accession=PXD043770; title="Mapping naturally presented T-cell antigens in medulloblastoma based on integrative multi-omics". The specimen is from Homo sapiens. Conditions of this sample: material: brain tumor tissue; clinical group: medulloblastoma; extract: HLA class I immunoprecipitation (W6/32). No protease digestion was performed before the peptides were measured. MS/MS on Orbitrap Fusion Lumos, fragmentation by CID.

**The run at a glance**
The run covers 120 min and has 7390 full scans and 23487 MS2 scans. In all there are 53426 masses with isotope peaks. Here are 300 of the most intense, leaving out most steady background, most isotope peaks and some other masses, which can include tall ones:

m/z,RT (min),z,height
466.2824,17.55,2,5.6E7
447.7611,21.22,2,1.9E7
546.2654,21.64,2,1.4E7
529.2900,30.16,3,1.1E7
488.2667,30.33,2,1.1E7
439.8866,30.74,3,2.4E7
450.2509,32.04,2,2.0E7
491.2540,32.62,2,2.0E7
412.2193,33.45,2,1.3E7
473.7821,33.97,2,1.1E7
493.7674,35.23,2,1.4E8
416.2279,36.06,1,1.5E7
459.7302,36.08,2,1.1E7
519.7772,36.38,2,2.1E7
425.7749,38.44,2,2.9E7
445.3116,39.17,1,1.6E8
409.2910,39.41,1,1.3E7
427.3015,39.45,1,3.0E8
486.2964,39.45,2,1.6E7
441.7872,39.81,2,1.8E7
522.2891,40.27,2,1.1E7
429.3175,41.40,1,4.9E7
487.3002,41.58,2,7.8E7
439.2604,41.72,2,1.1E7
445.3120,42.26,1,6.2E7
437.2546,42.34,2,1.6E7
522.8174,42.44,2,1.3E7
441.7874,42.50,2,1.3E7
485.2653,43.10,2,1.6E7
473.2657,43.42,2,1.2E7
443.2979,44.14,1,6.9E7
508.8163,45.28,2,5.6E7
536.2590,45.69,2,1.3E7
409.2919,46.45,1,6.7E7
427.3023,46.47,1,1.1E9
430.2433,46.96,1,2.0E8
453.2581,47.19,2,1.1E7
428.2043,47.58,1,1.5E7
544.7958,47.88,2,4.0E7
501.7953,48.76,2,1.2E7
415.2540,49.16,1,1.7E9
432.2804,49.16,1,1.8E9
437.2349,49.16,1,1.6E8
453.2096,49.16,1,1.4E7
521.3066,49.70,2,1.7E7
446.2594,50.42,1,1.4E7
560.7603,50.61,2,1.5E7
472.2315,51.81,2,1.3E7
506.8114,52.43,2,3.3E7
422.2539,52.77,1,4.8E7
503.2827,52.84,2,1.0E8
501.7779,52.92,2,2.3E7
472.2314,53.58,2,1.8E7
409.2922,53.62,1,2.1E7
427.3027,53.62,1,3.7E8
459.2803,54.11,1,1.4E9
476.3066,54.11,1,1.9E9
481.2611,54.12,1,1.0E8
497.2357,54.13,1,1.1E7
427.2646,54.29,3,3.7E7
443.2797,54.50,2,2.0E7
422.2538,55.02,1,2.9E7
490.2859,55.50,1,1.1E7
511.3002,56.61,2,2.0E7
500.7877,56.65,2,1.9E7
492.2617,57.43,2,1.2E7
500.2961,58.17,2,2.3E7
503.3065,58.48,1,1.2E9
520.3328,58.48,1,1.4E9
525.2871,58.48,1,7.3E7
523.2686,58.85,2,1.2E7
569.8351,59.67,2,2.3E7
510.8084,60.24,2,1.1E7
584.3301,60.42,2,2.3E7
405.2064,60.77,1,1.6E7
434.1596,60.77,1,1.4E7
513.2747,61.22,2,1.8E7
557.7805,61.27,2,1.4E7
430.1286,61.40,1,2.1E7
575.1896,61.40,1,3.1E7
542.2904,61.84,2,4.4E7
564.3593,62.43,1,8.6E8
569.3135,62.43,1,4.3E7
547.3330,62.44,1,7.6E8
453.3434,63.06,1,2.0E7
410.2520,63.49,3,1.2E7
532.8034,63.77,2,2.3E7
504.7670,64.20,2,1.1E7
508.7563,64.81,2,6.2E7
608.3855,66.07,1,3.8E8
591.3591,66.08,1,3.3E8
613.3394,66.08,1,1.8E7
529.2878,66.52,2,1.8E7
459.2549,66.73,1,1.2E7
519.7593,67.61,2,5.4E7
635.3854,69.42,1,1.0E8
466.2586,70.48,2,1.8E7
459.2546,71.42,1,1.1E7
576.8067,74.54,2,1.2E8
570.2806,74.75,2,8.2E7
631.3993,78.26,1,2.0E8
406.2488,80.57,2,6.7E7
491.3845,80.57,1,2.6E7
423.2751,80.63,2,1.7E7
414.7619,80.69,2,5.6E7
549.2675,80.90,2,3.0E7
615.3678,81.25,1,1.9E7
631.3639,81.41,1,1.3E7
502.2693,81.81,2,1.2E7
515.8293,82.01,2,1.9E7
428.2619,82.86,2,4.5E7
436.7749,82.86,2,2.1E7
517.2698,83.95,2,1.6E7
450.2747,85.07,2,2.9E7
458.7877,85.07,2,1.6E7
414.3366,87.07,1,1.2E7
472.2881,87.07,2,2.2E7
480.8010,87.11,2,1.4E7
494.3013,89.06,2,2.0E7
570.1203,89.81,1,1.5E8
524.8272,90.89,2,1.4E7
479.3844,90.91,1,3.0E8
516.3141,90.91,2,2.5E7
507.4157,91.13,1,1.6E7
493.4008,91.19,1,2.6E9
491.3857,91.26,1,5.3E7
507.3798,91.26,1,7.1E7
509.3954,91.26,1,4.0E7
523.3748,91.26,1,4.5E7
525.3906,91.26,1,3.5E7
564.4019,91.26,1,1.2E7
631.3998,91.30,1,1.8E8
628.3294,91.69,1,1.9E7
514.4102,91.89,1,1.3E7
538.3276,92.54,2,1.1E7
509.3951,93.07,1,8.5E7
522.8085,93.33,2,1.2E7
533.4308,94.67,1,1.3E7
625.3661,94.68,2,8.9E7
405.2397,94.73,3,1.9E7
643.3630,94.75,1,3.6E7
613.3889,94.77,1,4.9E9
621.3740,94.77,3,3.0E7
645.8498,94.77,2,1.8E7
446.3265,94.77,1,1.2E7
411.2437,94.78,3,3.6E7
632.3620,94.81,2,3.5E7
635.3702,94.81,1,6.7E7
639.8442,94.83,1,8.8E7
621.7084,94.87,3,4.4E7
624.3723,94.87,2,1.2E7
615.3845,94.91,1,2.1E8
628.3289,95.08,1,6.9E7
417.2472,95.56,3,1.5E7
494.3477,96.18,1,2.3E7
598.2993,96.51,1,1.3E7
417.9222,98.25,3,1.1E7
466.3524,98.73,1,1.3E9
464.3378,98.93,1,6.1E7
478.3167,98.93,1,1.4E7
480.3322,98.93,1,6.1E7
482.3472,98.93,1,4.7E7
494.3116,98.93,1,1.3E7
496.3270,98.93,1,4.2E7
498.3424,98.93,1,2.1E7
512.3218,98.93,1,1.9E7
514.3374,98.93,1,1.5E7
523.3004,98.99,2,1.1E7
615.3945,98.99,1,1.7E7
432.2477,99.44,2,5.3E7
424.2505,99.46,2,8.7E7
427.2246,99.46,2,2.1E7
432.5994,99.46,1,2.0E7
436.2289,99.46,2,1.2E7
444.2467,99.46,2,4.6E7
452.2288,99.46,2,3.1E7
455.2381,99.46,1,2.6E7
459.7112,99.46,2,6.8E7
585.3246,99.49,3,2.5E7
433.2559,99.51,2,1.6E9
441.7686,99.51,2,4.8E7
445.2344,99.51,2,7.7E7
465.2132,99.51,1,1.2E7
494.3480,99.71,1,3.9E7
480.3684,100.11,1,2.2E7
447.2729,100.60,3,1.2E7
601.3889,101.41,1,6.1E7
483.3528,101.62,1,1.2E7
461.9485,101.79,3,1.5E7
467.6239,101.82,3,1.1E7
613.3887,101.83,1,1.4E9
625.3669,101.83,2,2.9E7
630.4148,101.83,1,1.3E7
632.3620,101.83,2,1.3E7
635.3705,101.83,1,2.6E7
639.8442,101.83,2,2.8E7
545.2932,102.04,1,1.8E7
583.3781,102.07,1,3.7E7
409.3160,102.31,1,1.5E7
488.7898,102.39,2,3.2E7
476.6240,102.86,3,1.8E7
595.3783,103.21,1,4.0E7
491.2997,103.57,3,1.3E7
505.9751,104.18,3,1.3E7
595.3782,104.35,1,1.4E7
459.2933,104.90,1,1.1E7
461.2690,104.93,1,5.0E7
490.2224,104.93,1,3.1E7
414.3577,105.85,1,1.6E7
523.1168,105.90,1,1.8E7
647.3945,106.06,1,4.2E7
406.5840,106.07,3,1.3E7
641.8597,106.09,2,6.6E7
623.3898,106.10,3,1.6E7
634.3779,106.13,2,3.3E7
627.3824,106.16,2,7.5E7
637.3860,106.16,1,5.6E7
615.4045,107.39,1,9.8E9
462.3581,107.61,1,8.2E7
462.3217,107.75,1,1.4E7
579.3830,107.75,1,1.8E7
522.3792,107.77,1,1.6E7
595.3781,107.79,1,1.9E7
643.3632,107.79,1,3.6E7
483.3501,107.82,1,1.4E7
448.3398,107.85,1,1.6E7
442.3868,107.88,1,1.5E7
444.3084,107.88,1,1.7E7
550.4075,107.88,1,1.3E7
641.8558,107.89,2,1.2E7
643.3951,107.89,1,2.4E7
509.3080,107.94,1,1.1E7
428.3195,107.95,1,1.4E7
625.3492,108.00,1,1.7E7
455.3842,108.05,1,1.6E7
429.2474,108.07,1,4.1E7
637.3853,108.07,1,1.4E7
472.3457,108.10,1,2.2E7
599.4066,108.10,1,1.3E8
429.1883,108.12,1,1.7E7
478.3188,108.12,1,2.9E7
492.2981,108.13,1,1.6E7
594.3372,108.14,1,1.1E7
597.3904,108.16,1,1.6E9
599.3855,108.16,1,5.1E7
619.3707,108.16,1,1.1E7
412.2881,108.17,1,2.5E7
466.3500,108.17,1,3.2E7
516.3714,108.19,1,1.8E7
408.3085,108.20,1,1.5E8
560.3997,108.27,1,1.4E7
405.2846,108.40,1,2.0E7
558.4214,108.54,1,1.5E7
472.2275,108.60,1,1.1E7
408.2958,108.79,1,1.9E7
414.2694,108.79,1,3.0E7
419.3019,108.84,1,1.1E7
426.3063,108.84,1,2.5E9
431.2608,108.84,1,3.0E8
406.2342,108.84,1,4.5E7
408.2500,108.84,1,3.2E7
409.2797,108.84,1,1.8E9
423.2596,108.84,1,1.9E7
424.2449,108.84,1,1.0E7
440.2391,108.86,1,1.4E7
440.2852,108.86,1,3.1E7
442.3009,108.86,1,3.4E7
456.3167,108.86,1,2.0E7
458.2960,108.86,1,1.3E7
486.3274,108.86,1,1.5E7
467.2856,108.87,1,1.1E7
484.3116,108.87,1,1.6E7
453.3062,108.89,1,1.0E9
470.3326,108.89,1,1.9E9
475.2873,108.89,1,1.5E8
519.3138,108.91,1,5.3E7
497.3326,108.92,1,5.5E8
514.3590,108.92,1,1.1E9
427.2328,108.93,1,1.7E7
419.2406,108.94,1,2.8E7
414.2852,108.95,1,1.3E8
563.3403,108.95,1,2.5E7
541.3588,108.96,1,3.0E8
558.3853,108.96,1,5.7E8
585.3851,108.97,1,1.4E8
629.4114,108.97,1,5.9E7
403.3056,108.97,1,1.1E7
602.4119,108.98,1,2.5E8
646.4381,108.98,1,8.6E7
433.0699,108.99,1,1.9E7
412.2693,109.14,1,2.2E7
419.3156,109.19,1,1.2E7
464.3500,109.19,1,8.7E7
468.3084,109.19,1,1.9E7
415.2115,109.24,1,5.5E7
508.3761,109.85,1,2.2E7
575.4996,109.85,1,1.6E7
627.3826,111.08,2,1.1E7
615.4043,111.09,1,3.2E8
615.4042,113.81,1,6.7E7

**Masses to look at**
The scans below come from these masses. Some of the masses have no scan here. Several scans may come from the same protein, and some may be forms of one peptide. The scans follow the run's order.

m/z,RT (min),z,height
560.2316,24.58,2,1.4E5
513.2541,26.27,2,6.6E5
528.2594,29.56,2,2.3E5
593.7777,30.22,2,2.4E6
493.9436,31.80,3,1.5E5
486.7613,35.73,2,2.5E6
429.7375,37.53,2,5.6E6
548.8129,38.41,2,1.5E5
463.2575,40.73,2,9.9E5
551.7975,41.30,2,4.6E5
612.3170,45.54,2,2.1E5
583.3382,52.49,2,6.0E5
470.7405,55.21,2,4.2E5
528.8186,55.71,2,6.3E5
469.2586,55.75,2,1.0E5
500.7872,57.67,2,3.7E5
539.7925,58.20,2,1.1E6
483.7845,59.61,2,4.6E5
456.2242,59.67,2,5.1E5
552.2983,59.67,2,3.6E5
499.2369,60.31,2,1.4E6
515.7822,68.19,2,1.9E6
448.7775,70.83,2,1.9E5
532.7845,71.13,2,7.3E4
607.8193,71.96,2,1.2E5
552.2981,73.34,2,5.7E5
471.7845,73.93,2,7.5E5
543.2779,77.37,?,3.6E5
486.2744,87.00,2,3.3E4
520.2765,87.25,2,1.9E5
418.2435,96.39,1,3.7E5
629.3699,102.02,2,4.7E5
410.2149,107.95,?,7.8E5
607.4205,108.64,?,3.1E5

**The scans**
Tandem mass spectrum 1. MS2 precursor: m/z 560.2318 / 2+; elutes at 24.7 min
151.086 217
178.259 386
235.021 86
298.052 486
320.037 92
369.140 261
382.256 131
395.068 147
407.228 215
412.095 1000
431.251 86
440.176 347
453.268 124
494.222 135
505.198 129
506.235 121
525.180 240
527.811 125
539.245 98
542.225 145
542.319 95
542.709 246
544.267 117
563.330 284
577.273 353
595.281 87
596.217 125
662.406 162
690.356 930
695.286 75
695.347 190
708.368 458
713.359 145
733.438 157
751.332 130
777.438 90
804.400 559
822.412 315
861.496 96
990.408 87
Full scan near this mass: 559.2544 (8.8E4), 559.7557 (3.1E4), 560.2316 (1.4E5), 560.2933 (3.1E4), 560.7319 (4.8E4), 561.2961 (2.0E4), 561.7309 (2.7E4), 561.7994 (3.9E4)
Likeliest peptide: no confident match

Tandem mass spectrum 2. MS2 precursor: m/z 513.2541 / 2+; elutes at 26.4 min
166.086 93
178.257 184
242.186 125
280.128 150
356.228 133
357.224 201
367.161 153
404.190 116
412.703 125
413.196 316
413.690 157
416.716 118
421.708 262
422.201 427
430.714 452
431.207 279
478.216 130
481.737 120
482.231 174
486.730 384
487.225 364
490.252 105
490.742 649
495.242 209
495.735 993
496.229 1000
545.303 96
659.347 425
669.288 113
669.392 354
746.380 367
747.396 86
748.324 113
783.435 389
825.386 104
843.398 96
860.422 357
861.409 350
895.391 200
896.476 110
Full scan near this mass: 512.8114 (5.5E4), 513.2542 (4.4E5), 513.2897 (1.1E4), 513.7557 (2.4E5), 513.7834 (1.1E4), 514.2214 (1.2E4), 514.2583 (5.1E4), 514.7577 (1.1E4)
Likeliest peptide: ISRSTNSNF
Probability: 99%
Peaks accounted for: 430.714 b8++, 422.201 b8-NH3++, 659.347 b6+, 746.380 b7+, 860.422 b8+, 413.196 y7++, 421.708 b8-H2O++, 357.224 b3+, 895.391 y8-NH3+, 367.161 y3+, 280.128 y2+, 404.190 y7-H2O++, 669.288 y6+, 825.386 y7+, 545.303 b5+, 843.398 b8-NH3+, 166.086 y1+

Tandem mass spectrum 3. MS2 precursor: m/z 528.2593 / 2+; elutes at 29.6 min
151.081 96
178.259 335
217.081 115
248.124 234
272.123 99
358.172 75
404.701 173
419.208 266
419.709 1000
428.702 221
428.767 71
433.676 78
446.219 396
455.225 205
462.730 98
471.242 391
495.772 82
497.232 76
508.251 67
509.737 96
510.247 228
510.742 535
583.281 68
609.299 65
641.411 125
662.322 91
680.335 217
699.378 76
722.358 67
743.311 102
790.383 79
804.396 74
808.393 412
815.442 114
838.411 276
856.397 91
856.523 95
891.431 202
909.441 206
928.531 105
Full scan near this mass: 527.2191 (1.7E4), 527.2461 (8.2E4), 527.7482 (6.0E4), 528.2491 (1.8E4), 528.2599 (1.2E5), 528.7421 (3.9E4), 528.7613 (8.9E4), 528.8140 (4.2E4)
Likeliest peptide: ATGQPQPQGTA
Probability: 85%
Peaks accounted for: 808.393 b8+, 248.124 y3+, 680.335 b7+, 455.225 b5+, 662.322 b7-H2O+, 790.383 b8-H2O+, 358.172 b4+, 583.281 b6+

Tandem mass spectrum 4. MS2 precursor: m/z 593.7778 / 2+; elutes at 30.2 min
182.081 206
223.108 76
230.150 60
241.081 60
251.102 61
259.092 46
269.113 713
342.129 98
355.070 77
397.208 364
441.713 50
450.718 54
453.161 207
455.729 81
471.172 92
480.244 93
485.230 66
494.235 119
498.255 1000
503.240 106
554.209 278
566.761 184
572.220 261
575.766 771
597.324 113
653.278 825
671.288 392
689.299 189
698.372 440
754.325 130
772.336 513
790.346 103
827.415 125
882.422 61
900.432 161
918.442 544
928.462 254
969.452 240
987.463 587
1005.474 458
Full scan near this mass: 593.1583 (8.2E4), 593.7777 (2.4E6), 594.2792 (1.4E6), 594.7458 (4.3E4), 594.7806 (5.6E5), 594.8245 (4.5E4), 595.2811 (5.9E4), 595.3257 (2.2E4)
Likeliest peptide: EETETVTKSY
Probability: 99%
Peaks accounted for: 498.255 y4+, 269.113 y2+, 987.463 b9-H2O+, 918.442 b8+, 772.336 b7-H2O+, 1005.474 b9+, 698.372 y6+, 671.288 b6-H2O+, 397.208 y3+, 572.220 b5-H2O+, 928.462 y8+, 182.081 y1+, 689.299 b6+, 900.432 b8-H2O+, 827.415 y7+, 494.235 b9-H2O++, 597.324 y5+, 503.240 b9++, 790.346 b7+, 342.129 b3-H2O+, 480.244 y4-H2O+, 471.172 b4-H2O+, 455.729 y8-H2O++, 251.102 y2-H2O+, 230.150 internal TK, 241.081 b2-H2O+, 450.718 b8-H2O++, 259.092 b2+

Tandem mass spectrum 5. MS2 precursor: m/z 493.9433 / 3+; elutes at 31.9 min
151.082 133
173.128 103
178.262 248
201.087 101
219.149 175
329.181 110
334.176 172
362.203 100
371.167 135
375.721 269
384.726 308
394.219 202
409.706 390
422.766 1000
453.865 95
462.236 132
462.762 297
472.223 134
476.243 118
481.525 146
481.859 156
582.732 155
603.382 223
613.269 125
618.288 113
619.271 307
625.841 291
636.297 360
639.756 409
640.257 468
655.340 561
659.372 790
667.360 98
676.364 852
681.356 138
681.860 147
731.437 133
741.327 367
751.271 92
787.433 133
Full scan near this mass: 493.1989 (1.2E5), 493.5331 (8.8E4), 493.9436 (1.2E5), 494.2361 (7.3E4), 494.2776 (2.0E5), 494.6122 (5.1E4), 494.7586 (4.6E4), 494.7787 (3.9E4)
Likeliest peptide: KTYQDIQNTIKK
Probability: 98%
Peaks accounted for: 422.766 y7++, 676.364 y11++, 636.297 b5+, 619.271 b5-NH3+, 625.841 y10++, 603.382 y5+, 731.437 y6+, 618.288 b5-H2O+, 329.181 internal NTI, 667.360 b11++

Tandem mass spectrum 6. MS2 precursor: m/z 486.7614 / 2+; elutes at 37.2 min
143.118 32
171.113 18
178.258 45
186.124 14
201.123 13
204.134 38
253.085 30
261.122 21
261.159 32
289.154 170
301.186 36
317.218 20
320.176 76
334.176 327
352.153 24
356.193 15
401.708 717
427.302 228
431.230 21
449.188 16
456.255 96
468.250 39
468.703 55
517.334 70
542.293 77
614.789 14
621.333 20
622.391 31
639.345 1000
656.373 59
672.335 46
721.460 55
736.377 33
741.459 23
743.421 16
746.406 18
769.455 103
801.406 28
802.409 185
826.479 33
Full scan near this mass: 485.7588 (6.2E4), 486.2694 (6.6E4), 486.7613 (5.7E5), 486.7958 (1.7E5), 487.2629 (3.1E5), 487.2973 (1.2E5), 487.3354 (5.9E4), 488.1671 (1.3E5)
Likeliest peptide: GIYPPGSPGK
Probability: 99%
Peaks accounted for: 639.345 y7+, 401.708 y8++, 334.176 b3+, 802.409 y8+, 542.293 y6+, 320.176 y7++, 672.335 b7+, 204.134 y2+, 301.186 y3+, 143.118 a2+, 431.230 b4+, 261.122 internal YP, 621.333 y7-H2O+, 171.113 b2+, 186.124 y2-H2O+

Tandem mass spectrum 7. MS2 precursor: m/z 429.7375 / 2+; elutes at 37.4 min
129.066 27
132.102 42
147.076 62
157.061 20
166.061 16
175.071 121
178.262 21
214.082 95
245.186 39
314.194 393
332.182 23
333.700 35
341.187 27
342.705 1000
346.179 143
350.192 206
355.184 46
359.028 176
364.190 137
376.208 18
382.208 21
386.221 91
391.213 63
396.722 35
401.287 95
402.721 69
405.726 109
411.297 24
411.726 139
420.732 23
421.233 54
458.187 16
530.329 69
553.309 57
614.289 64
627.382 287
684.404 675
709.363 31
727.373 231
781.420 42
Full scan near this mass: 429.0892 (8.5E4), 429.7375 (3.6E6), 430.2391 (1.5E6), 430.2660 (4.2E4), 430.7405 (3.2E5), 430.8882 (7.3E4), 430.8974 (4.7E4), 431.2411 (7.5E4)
Likeliest peptide: SSGPERIL
Probability: 99%
Peaks accounted for: 342.705 y6++, 684.404 y6+, 314.194 y5++, 627.382 y5+, 727.373 b7+, 364.190 b7++, 175.071 b2+, 214.082 b3-H2O+, 401.287 y3+, 386.221 y7++, 530.329 y4+, 614.289 b6+, 147.076 a2+, 355.184 b7-H2O++, 132.102 y1+, 245.186 y2+, 333.700 y6-H2O++, 709.363 b7-H2O+, 420.732 prec-H2O++, 157.061 b2-H2O+, 458.187 b5+

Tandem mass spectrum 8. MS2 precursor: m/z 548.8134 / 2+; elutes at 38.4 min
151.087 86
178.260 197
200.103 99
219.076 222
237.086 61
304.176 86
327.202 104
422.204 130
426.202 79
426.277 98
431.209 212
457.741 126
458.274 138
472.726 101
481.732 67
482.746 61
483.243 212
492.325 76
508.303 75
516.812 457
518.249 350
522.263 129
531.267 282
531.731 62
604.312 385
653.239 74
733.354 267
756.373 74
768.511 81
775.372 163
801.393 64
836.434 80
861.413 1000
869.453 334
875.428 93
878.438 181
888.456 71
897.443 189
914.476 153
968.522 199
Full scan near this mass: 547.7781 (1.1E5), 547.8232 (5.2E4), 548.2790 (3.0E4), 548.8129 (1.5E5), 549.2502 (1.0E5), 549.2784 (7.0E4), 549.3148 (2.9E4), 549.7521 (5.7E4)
Likeliest peptide: KVLSRALM[Oxidation]Y
Probability: 90%
Peaks accounted for: 516.812 prec-CH4SO++, 869.453 y7+, 968.522 y8+, 458.274 b8++, 768.511 b7+, 756.373 y6+

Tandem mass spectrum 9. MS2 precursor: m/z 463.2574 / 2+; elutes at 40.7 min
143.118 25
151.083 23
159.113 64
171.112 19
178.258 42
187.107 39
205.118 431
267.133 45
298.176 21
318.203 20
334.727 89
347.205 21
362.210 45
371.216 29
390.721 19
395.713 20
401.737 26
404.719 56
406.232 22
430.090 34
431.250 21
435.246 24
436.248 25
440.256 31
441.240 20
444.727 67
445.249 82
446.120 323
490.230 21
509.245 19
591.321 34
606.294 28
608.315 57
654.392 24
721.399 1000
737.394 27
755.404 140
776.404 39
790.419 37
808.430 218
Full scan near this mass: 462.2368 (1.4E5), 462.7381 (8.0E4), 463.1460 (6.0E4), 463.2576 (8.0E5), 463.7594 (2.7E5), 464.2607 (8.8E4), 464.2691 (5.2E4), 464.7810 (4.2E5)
Likeliest peptide: AVNSHVISV
Probability: 99%
Peaks accounted for: 721.399 b7+, 205.118 y2+, 808.430 b8+, 755.404 y7+, 608.315 b6+, 404.719 b8++, 187.107 y2-H2O+, 790.419 b8-H2O+, 737.394 y7-H2O+, 143.118 a2+, 318.203 y3+, 395.713 b8-H2O++, 171.112 b2+, 509.245 b5+

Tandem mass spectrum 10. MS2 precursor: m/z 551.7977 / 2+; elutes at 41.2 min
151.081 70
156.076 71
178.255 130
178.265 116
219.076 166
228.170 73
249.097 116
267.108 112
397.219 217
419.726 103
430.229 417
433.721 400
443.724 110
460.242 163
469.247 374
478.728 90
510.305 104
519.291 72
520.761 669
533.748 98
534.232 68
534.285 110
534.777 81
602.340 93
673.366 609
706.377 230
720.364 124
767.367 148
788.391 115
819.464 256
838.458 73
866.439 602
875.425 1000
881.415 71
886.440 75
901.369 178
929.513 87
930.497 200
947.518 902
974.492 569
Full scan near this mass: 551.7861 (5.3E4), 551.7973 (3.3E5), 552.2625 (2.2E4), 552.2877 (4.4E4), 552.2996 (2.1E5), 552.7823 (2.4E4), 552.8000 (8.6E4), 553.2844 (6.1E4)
Likeliest peptide: KVSDYILQH
Probability: 99%
Peaks accounted for: 875.425 y7+, 947.518 b8+, 673.366 y5+, 974.492 y8+, 430.229 b4+, 819.464 b7+, 706.377 b6+, 397.219 y3+, 930.497 b8-NH3+, 788.391 y6+, 267.108 y2-NH3+, 510.305 y4+, 929.513 b8-H2O+, 228.170 b2+, 156.076 y1+

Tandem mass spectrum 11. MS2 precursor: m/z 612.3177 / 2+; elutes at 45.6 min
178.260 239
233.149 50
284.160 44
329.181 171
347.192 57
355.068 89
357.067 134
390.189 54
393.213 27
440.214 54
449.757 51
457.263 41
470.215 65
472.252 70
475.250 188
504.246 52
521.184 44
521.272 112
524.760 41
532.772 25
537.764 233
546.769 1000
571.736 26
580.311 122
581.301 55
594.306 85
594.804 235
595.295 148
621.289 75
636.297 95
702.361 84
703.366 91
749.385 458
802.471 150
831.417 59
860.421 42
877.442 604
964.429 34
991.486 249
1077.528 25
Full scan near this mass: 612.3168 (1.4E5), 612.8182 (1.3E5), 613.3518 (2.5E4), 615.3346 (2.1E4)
Compared with scan 5, this peptide measures about 256.19 Da lighter. Recurring here: scan 5's b5+. Moved by the same mass: scan 5's y5+ to 347.192 (y3+ here), y6+ to 475.250 (y4+ here).
Likeliest peptide: KTYQDIQNTI
Probability: 99%
Peaks accounted for: 546.769 b9++, 877.442 b7+, 749.385 b6+, 991.486 b8+, 537.764 b9-H2O++, 475.250 y4+, 329.181 y3-H2O+, 521.272 b4+, 636.297 b5+, 703.366 y6+, 831.417 y7+, 347.192 y3+, 504.246 b4-NH3+, 233.149 y2+, 860.421 b7-NH3+, 393.213 b3+, 1077.528 y9-H2O+

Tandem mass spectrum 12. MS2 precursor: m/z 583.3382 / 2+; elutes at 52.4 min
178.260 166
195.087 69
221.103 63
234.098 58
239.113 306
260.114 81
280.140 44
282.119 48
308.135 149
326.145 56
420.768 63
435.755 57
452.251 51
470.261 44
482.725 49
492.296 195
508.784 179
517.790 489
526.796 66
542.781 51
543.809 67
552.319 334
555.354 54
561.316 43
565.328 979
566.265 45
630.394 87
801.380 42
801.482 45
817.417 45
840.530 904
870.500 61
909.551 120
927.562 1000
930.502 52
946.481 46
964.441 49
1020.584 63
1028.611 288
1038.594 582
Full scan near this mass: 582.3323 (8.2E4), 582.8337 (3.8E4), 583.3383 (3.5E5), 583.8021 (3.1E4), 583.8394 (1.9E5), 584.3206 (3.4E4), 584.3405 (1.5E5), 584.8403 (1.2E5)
Likeliest peptide: HTSPLTQIRL
Probability: 99%
Peaks accounted for: 927.562 y8+, 840.530 y7+, 517.790 b9++, 239.113 b2+, 1028.611 y9+, 508.784 b9-H2O++, 308.135 b3-H2O+, 909.551 y8-H2O+, 630.394 y5+, 221.103 b2-H2O+, 420.768 y7++, 326.145 b3+

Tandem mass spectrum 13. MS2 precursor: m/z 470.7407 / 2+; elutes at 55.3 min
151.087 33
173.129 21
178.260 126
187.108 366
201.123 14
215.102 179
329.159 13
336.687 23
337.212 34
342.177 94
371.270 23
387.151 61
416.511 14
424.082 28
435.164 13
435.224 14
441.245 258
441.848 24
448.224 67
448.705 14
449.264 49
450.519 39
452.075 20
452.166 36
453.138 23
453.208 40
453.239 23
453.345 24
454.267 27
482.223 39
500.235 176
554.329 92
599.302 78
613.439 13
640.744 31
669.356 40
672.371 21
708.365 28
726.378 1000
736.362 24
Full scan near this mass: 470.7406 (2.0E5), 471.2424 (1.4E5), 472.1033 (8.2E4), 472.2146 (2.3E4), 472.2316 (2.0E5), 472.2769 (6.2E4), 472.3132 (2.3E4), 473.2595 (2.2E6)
Likeliest peptide: DVGDIVHSV
Probability: 99%
Peaks accounted for: 726.378 y7+, 187.108 a2+, 441.245 y4+, 215.102 b2+, 500.235 b5+, 342.177 y3+, 554.329 y5+, 599.302 b6+, 387.151 b4+, 669.356 y6+, 482.223 b5-H2O+, 708.365 y7-H2O+, 736.362 b7+

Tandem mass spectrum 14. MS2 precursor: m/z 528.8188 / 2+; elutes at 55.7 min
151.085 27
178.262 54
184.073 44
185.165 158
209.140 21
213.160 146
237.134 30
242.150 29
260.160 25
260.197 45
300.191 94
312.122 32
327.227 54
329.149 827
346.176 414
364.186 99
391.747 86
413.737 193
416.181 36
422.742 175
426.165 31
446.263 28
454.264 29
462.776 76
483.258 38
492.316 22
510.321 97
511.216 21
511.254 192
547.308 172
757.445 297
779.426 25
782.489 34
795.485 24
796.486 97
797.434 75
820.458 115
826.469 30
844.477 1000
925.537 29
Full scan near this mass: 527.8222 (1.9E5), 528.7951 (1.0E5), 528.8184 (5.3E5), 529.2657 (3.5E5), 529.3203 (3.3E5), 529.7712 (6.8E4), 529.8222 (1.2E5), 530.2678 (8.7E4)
Likeliest peptide: LVSPITGEKI
Probability: 99%
Peaks accounted for: 844.477 y8+, 757.445 y7+, 413.737 y8-H2O++, 422.742 y8++, 547.308 y5+, 185.165 a2+, 213.160 b2+, 300.191 b3+, 797.434 b8+, 260.197 y2+, 826.469 y8-H2O+, 454.264 b9-H2O++, 925.537 b9+, 446.263 y4+, 779.426 b8-H2O+, 492.316 b5-H2O+

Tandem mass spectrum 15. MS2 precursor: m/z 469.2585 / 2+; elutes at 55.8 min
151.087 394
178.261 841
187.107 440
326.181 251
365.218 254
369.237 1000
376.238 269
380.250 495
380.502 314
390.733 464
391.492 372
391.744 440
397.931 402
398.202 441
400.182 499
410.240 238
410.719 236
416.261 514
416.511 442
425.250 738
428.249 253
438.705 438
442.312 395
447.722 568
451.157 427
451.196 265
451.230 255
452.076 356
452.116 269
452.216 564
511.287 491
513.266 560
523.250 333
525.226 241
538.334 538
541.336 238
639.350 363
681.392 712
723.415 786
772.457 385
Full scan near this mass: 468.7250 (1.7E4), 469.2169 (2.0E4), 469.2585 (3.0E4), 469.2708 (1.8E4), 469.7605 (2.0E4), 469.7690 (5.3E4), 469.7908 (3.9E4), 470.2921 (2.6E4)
Likeliest peptide: DVNAIVAHV
Probability: 99%
Peaks accounted for: 723.415 y7+, 425.250 y4+, 513.266 b5+, 538.334 y5+, 400.182 b4+, 187.107 a2+, 326.181 y3+, 410.719 b8++

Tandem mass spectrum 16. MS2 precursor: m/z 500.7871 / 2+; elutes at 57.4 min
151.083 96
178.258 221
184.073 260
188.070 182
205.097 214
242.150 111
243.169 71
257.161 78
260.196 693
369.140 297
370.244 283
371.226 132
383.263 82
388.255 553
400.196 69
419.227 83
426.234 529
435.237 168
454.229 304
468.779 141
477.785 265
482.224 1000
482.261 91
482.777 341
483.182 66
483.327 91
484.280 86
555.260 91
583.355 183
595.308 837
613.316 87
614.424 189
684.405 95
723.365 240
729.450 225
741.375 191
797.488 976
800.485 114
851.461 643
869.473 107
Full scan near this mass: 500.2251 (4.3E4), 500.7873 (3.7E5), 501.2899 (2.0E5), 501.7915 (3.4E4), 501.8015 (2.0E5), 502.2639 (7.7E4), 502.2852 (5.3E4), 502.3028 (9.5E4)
Likeliest peptide: EAADIIQKL
Probability: 99%
Peaks accounted for: 482.224 b5-H2O+, 595.308 b6-H2O+, 260.196 y2+, 851.461 b8-H2O+, 388.255 y3+, 426.234 b8-H2O++, 369.140 b4-H2O+, 370.244 y3-H2O+, 723.365 b7-H2O+, 729.450 y6+, 741.375 b7+, 614.424 y5+, 435.237 b8++, 371.226 y3-NH3+, 800.485 y7+, 242.150 internal IQ, 869.473 b8+, 483.327 y4-H2O+, 613.316 b6+, 257.161 internal QK, 243.169 y2-NH3+

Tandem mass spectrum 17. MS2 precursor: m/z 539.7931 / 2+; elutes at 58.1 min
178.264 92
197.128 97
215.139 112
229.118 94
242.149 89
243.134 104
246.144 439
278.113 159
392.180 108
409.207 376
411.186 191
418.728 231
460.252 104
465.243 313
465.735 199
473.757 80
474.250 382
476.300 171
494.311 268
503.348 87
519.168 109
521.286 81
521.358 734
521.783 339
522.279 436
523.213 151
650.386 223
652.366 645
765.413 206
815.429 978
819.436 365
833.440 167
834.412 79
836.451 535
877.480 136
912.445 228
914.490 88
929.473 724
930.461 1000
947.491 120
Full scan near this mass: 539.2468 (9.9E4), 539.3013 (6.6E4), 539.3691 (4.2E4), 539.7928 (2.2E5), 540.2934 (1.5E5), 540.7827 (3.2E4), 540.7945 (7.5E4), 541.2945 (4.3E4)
Likeliest peptide: EIADKIYNL
Probability: 99%
Peaks accounted for: 930.461 b8-NH3+, 815.429 b7-H2O+, 929.473 b8-H2O+, 652.366 b6-H2O+, 836.451 y7+, 246.144 y2+, 474.250 b8++, 409.207 y3+, 465.243 b8-H2O++, 418.728 y7++, 650.386 y5+, 765.413 y6+, 465.735 b8-NH3++, 411.186 b4-H2O+, 833.440 b7+, 278.113 internal YN, 947.491 b8+, 215.139 a2+, 392.180 y3-NH3+, 243.134 b2+, 229.118 y2-NH3+

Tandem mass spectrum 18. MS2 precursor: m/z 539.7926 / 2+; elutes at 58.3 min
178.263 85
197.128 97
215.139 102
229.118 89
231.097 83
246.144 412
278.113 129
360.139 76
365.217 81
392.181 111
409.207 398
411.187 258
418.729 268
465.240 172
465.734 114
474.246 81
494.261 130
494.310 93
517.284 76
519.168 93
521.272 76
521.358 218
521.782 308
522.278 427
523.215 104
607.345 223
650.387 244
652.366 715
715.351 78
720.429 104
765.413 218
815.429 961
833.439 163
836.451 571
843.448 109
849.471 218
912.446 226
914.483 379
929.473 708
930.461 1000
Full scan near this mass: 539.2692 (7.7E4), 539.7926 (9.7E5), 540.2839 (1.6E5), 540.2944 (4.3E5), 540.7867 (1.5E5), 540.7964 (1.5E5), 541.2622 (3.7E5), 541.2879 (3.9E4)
The same precursor as scan 17 and at about the same time. Shared peaks include that scan's b7+, b8++, y2+, y3+, y5+, y6+, y7+ and y7++.
Likeliest peptide: EIADKIYNL
Probability: 99%
Peaks accounted for: 930.461 b8-NH3+, 815.429 b7-H2O+, 652.366 b6-H2O+, 929.473 b8-H2O+, 836.451 y7+, 246.144 y2+, 409.207 y3+, 418.729 y7++, 411.187 b4-H2O+, 650.387 y5+, 765.413 y6+, 465.240 b8-H2O++, 833.439 b7+, 278.113 internal YN, 465.734 b8-NH3++, 392.181 y3-NH3+, 215.139 a2+, 229.118 y2-NH3+, 474.246 b8++

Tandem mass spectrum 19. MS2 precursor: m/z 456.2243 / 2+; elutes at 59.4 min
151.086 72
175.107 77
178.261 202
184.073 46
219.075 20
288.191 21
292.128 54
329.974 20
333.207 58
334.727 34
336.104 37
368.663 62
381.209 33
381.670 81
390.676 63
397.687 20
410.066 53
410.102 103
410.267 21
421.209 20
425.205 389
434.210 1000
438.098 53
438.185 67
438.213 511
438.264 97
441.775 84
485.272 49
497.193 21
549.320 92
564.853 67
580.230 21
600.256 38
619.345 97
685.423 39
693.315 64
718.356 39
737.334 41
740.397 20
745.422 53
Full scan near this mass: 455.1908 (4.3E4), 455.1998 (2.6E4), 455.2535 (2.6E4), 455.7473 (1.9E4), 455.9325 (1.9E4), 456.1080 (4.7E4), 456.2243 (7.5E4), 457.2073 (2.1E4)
Likeliest peptide: unknown

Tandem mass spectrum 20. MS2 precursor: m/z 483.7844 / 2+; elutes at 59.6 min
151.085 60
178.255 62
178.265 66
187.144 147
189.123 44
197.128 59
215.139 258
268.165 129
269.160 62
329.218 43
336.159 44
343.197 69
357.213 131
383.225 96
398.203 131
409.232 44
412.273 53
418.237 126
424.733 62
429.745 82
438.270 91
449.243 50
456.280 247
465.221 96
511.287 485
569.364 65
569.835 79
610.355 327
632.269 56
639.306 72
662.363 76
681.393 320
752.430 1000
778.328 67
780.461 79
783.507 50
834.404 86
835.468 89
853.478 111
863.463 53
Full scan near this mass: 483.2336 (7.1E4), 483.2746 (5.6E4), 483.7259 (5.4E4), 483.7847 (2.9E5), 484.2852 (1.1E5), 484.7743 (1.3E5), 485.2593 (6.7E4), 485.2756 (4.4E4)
Likeliest peptide: ITAAVIEHL
Probability: 99%
Peaks accounted for: 752.430 y7+, 511.287 y4+, 610.355 y5+, 681.393 y6+, 215.139 b2+, 456.280 b5+, 187.144 a2+, 357.213 b4+, 398.203 y3+, 268.165 b3-H2O+, 418.237 b8++, 853.478 y8+, 438.270 b5-H2O+, 835.468 b8+, 343.197 internal TAAV, 569.364 b6+, 269.160 y2+, 197.128 b2-H2O+, 409.232 b8-H2O++, 329.218 a4+

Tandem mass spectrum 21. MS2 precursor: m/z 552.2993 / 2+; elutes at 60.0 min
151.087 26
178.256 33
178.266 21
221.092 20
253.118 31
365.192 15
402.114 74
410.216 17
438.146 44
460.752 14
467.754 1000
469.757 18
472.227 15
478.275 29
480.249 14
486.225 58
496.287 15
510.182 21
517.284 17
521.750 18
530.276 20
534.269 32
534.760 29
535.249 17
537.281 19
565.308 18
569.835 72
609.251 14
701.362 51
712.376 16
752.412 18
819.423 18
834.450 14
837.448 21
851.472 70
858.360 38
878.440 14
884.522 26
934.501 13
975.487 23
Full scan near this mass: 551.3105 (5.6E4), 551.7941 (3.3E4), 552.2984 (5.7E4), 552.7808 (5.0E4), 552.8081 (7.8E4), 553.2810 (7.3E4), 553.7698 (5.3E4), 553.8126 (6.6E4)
Likeliest peptide: no reliable match

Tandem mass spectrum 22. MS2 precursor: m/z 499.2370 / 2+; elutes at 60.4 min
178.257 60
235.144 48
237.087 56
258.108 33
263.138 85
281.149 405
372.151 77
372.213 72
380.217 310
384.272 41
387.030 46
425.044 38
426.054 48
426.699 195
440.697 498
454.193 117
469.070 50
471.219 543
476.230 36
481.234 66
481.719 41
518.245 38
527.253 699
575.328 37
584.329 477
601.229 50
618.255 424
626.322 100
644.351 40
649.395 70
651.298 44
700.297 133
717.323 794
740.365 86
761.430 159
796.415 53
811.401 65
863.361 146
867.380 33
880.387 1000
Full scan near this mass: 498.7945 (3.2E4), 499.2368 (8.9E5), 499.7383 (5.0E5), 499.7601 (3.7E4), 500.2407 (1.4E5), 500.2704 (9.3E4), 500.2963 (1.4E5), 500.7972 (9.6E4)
Likeliest peptide: DAANVM[Oxidation]VYV
Probability: 99%
Peaks accounted for: 880.387 b8+, 717.323 b7+, 527.253 y4+, 471.219 b5+, 618.255 b6+, 281.149 y2+, 380.217 y3+, 863.361 b8-NH3+, 700.297 b7-NH3+, 454.193 b5-NH3+, 626.322 y5+, 740.365 y6+, 263.138 y2-H2O+, 372.151 b4+, 811.401 y7+, 601.229 b6-NH3+, 258.108 b3+

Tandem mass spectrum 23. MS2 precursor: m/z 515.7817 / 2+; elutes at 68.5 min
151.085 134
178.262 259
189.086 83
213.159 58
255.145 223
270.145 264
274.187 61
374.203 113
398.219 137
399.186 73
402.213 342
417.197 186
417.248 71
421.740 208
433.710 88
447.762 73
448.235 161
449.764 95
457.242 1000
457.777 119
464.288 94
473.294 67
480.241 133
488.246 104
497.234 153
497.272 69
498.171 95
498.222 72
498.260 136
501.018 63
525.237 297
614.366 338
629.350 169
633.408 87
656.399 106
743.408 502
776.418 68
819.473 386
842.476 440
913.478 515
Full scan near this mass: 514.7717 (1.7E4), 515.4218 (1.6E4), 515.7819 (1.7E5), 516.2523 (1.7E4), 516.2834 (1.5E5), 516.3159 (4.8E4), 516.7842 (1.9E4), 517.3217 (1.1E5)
Likeliest peptide: STVEVIFHV
Probability: 99%
Peaks accounted for: 457.242 b8++, 913.478 b8+, 743.408 y6+, 842.476 y7+, 402.213 y3+, 614.366 y5+, 270.145 b3-H2O+, 255.145 y2+, 421.740 y7++, 417.197 b4+, 629.350 b6+, 448.235 b8-H2O++, 398.219 internal IFH, 498.260 b5-H2O+, 189.086 b2+, 399.186 b4-H2O+, 776.418 b7+, 213.159 internal VI

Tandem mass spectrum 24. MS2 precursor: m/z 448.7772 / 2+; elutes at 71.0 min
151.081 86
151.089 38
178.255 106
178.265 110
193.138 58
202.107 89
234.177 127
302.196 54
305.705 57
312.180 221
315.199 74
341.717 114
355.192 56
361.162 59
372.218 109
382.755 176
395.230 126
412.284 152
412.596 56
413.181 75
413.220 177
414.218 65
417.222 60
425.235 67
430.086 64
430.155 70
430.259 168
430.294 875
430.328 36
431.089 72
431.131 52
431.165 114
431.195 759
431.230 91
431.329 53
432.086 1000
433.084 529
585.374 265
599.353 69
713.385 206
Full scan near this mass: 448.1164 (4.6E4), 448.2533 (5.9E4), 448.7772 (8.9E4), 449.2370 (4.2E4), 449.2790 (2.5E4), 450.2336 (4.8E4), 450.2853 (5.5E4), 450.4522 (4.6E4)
Likeliest peptide: no peptide assigned

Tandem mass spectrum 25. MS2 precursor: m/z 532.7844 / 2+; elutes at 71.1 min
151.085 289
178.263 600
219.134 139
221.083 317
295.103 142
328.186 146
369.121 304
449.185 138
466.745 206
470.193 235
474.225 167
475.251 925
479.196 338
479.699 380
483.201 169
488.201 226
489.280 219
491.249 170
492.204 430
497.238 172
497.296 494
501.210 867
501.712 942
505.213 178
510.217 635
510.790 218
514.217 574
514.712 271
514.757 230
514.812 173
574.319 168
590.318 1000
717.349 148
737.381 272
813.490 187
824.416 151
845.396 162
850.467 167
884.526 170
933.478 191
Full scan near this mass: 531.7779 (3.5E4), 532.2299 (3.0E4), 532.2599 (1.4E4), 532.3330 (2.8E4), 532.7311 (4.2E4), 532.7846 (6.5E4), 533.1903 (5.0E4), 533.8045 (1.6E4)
Likeliest peptide: DVIYVNTQL
Probability: 99%
Peaks accounted for: 590.318 b5+, 475.251 y4+, 737.381 y6+, 491.249 b4+, 574.319 y5+, 850.467 y7+, 328.186 b3+

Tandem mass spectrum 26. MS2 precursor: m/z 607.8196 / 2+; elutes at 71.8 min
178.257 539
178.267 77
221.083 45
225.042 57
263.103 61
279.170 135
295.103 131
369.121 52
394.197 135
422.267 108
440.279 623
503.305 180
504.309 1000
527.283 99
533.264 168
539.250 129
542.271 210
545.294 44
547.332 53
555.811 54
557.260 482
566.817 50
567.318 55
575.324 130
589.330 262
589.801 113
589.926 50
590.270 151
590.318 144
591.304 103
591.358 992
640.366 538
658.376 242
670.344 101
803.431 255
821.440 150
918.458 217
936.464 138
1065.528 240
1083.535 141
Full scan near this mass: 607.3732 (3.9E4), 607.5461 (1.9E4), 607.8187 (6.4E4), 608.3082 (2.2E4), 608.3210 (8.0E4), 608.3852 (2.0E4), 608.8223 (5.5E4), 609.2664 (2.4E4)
Likeliest peptide: ETSKVIYDFI
Probability: 99%
Peaks accounted for: 640.366 b6-H2O+, 557.260 y4+, 803.431 b7-H2O+, 658.376 b6+, 1065.528 b9-H2O+, 918.458 b8-H2O+, 542.271 b9++, 533.264 b9-H2O++, 821.440 b7+, 1083.535 b9+, 936.464 b8+, 394.197 y3+, 279.170 y2+, 539.250 y4-H2O+, 670.344 y5+, 527.283 b5-H2O+, 263.103 internal DF, 545.294 b5+

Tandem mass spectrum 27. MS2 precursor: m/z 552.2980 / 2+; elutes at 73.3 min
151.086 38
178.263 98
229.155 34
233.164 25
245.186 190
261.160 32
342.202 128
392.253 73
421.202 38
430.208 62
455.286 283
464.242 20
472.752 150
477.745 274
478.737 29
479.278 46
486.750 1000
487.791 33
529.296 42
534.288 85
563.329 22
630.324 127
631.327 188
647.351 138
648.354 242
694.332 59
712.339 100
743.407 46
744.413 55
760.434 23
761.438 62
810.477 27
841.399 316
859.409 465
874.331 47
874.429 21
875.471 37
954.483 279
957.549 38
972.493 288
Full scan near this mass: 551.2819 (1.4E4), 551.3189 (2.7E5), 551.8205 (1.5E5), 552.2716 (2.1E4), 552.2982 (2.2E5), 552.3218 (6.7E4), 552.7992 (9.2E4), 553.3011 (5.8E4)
Likeliest peptide: EVFHQAFLL
Probability: 99%
Peaks accounted for: 486.750 b8++, 859.409 b7+, 841.399 b7-H2O+, 972.493 b8+, 954.483 b8-H2O+, 477.745 b8-H2O++, 245.186 y2+, 712.339 b6+, 392.253 y3+, 430.208 b7++, 694.332 b6-H2O+, 421.202 b7-H2O++, 875.471 y7+, 261.160 internal FL, 233.164 internal FL-CO

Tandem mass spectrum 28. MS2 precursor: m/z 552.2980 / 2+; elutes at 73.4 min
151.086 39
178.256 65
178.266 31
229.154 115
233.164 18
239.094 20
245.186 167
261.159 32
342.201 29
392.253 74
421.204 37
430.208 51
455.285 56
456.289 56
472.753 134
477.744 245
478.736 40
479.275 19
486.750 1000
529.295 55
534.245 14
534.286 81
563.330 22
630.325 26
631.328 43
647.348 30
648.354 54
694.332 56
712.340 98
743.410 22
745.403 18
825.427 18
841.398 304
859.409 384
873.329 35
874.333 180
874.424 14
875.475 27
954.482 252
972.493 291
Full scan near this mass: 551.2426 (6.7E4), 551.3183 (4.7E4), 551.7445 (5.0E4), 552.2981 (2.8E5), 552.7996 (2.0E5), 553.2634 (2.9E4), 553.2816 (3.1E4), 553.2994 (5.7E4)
Same precursor as scan 27 and at about the same time. Recurring here: that scan's b6+, b7+, b7++, b8+, b8++, y2+, y3+ and y7+.
Likeliest peptide: EVFHQAFLL
Probability: 99%
Peaks accounted for: 486.750 b8++, 859.409 b7+, 841.398 b7-H2O+, 972.493 b8+, 954.482 b8-H2O+, 477.744 b8-H2O++, 245.186 y2+, 712.340 b6+, 392.253 y3+, 694.332 b6-H2O+, 430.208 b7++, 421.204 b7-H2O++, 261.159 internal FL, 875.475 y7+, 233.164 internal FL-CO

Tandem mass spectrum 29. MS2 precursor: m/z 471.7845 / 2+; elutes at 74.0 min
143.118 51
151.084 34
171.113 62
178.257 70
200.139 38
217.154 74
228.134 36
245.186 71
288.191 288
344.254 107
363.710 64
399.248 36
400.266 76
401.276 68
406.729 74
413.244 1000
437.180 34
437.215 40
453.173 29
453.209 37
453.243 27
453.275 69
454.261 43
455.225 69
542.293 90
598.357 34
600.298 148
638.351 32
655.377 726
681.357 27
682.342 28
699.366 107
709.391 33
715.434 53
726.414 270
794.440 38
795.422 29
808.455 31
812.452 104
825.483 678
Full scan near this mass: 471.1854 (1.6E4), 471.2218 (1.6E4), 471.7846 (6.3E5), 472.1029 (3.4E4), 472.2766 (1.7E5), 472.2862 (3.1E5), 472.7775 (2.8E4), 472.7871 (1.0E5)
Likeliest peptide: NISQVIAVV
Probability: 95%
Peaks accounted for: 655.377 b6+, 825.483 b8+, 288.191 y3+, 726.414 b7+, 542.293 b5+, 217.154 y2+, 401.276 y4+, 171.113 internal AV, 715.434 y7+, 143.118 internal AV-CO, 200.139 a2+, 228.134 b2+, 709.391 b7-NH3+, 638.351 b6-NH3+, 808.455 b8-NH3+

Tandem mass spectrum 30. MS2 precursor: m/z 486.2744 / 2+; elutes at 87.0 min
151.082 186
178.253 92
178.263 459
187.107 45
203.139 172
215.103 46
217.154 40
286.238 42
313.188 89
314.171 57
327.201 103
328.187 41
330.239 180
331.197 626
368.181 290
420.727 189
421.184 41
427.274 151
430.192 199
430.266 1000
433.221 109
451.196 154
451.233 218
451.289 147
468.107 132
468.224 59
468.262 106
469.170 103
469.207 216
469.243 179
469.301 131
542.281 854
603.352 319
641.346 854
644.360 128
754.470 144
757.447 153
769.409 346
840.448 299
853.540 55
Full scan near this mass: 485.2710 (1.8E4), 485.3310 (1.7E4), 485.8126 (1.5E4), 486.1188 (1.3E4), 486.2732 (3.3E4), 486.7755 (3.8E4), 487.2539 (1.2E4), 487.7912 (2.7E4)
Likeliest peptide: DVIDVVQAL
Probability: 99%
Peaks accounted for: 430.266 y4+, 542.281 b5+, 641.346 b6+, 331.197 y3+, 769.409 b7+, 840.448 b8+, 203.139 y2+, 757.447 y7+, 644.360 y6+, 327.201 internal VVQ, 313.188 y3-H2O+, 314.171 y3-NH3+, 215.103 b2+, 187.107 a2+, 328.187 b3+

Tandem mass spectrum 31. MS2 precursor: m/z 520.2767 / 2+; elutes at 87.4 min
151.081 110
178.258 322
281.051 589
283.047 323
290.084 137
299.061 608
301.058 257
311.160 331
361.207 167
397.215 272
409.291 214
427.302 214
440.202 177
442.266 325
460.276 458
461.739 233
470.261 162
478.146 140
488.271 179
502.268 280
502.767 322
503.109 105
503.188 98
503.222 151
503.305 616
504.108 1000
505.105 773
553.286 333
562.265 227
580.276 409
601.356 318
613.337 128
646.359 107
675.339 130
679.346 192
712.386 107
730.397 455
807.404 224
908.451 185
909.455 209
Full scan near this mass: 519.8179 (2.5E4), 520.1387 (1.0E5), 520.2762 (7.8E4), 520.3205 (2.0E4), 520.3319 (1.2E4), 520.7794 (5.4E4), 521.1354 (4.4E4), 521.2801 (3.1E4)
Likeliest peptide: EVFGFVQTL
Probability: 99%
Peaks accounted for: 460.276 y4+, 580.276 b5+, 442.266 y4-H2O+, 562.265 b5-H2O+, 807.404 b7+, 909.455 b8+ iso1, 679.346 b6+, 908.451 b8+, 361.207 y3+, 646.359 y6-H2O+

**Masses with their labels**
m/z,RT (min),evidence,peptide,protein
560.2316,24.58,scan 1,unlabelled,-
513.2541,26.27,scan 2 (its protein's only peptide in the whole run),ISRSTNSNF,CDYL (rests on one peptide)
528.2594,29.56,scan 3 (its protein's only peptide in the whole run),ATGQPQPQGTA,MED25 (rests on one peptide)
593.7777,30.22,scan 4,EETETVTKSY,CALD1
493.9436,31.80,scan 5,KTYQDIQNTIKK,POLR2A
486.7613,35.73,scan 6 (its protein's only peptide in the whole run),GIYPPGSPGK,SNAPIN (rests on one peptide)
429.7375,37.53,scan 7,SSGPERIL,HNRNPK
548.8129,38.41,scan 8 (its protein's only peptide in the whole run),KVLSRALM[Oxidation]Y,HECTD4 (rests on one peptide)
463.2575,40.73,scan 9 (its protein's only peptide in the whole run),AVNSHVISV,ADGRL2 (rests on one peptide)
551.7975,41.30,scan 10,KVSDYILQH,ASTN2
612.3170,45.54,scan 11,KTYQDIQNTI,POLR2A
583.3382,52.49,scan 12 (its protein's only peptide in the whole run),HTSPLTQIRL,PPWD1 (rests on one peptide)
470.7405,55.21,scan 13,DVGDIVHSV,KDM3A
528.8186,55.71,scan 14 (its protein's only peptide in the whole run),LVSPITGEKI,SF3A1 (rests on one peptide)
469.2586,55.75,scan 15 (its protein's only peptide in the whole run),DVNAIVAHV,TXNDC16 (rests on one peptide)
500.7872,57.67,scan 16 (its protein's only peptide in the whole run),EAADIIQKL,EXOC5 (rests on one peptide)
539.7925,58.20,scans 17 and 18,EIADKIYNL,ASTN2 (or a close relative)
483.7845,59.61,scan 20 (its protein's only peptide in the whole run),ITAAVIEHL,GATC (rests on one peptide)
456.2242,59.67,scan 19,unlabelled,-
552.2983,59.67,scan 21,unlabelled,-
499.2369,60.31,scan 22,DAANVM[Oxidation]VYV,KDM3A
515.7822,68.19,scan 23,STVEVIFHV,RALGAPA2 (or a close relative)
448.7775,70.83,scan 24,unlabelled,-
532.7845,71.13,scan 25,DVIYVNTQL,MERTK
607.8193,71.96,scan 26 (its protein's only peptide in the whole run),ETSKVIYDFI,WASL (rests on one peptide)
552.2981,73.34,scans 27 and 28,EVFHQAFLL,RALGAPA2
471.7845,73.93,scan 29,NISQVIAVV,POLR2A
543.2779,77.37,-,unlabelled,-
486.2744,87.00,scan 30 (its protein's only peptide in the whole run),DVIDVVQAL,DNAAF9 (rests on one peptide)
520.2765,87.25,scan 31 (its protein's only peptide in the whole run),EVFGFVQTL,L3MBTL1 (rests on one peptide)
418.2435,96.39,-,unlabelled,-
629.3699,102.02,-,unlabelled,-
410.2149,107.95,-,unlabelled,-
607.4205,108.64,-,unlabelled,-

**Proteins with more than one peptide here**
- Scans 5, 11 and 29: 3 peptides of DNA-directed RNA polymerase II subunit RPB1 (POLR2A, P24928). These scans cover residues 697-708 and 780-788 of its 1970 residues.
- Scans 10, 17 and 18: 2 peptides of Astrotactin-2 (ASTN2, O75129). These scans cover residues 1097-1105 and 1200-1208 of its 1339 residues. 1 of the peptides could also come from a close relative.
- Scans 13 and 22: 2 peptides of Lysine-specific demethylase 3A (KDM3A, Q9Y4C1). These scans cover residues 733-741 and 1125-1133 of its 1321 residues.
- Scans 23, 27 and 28: 2 peptides of Ral GTPase-activating protein subunit alpha-2 (RALGAPA2, Q2PPJ7). These scans cover residues 407-415 and 1713-1721 of its 1873 residues. 1 of the peptides could also come from a close relative.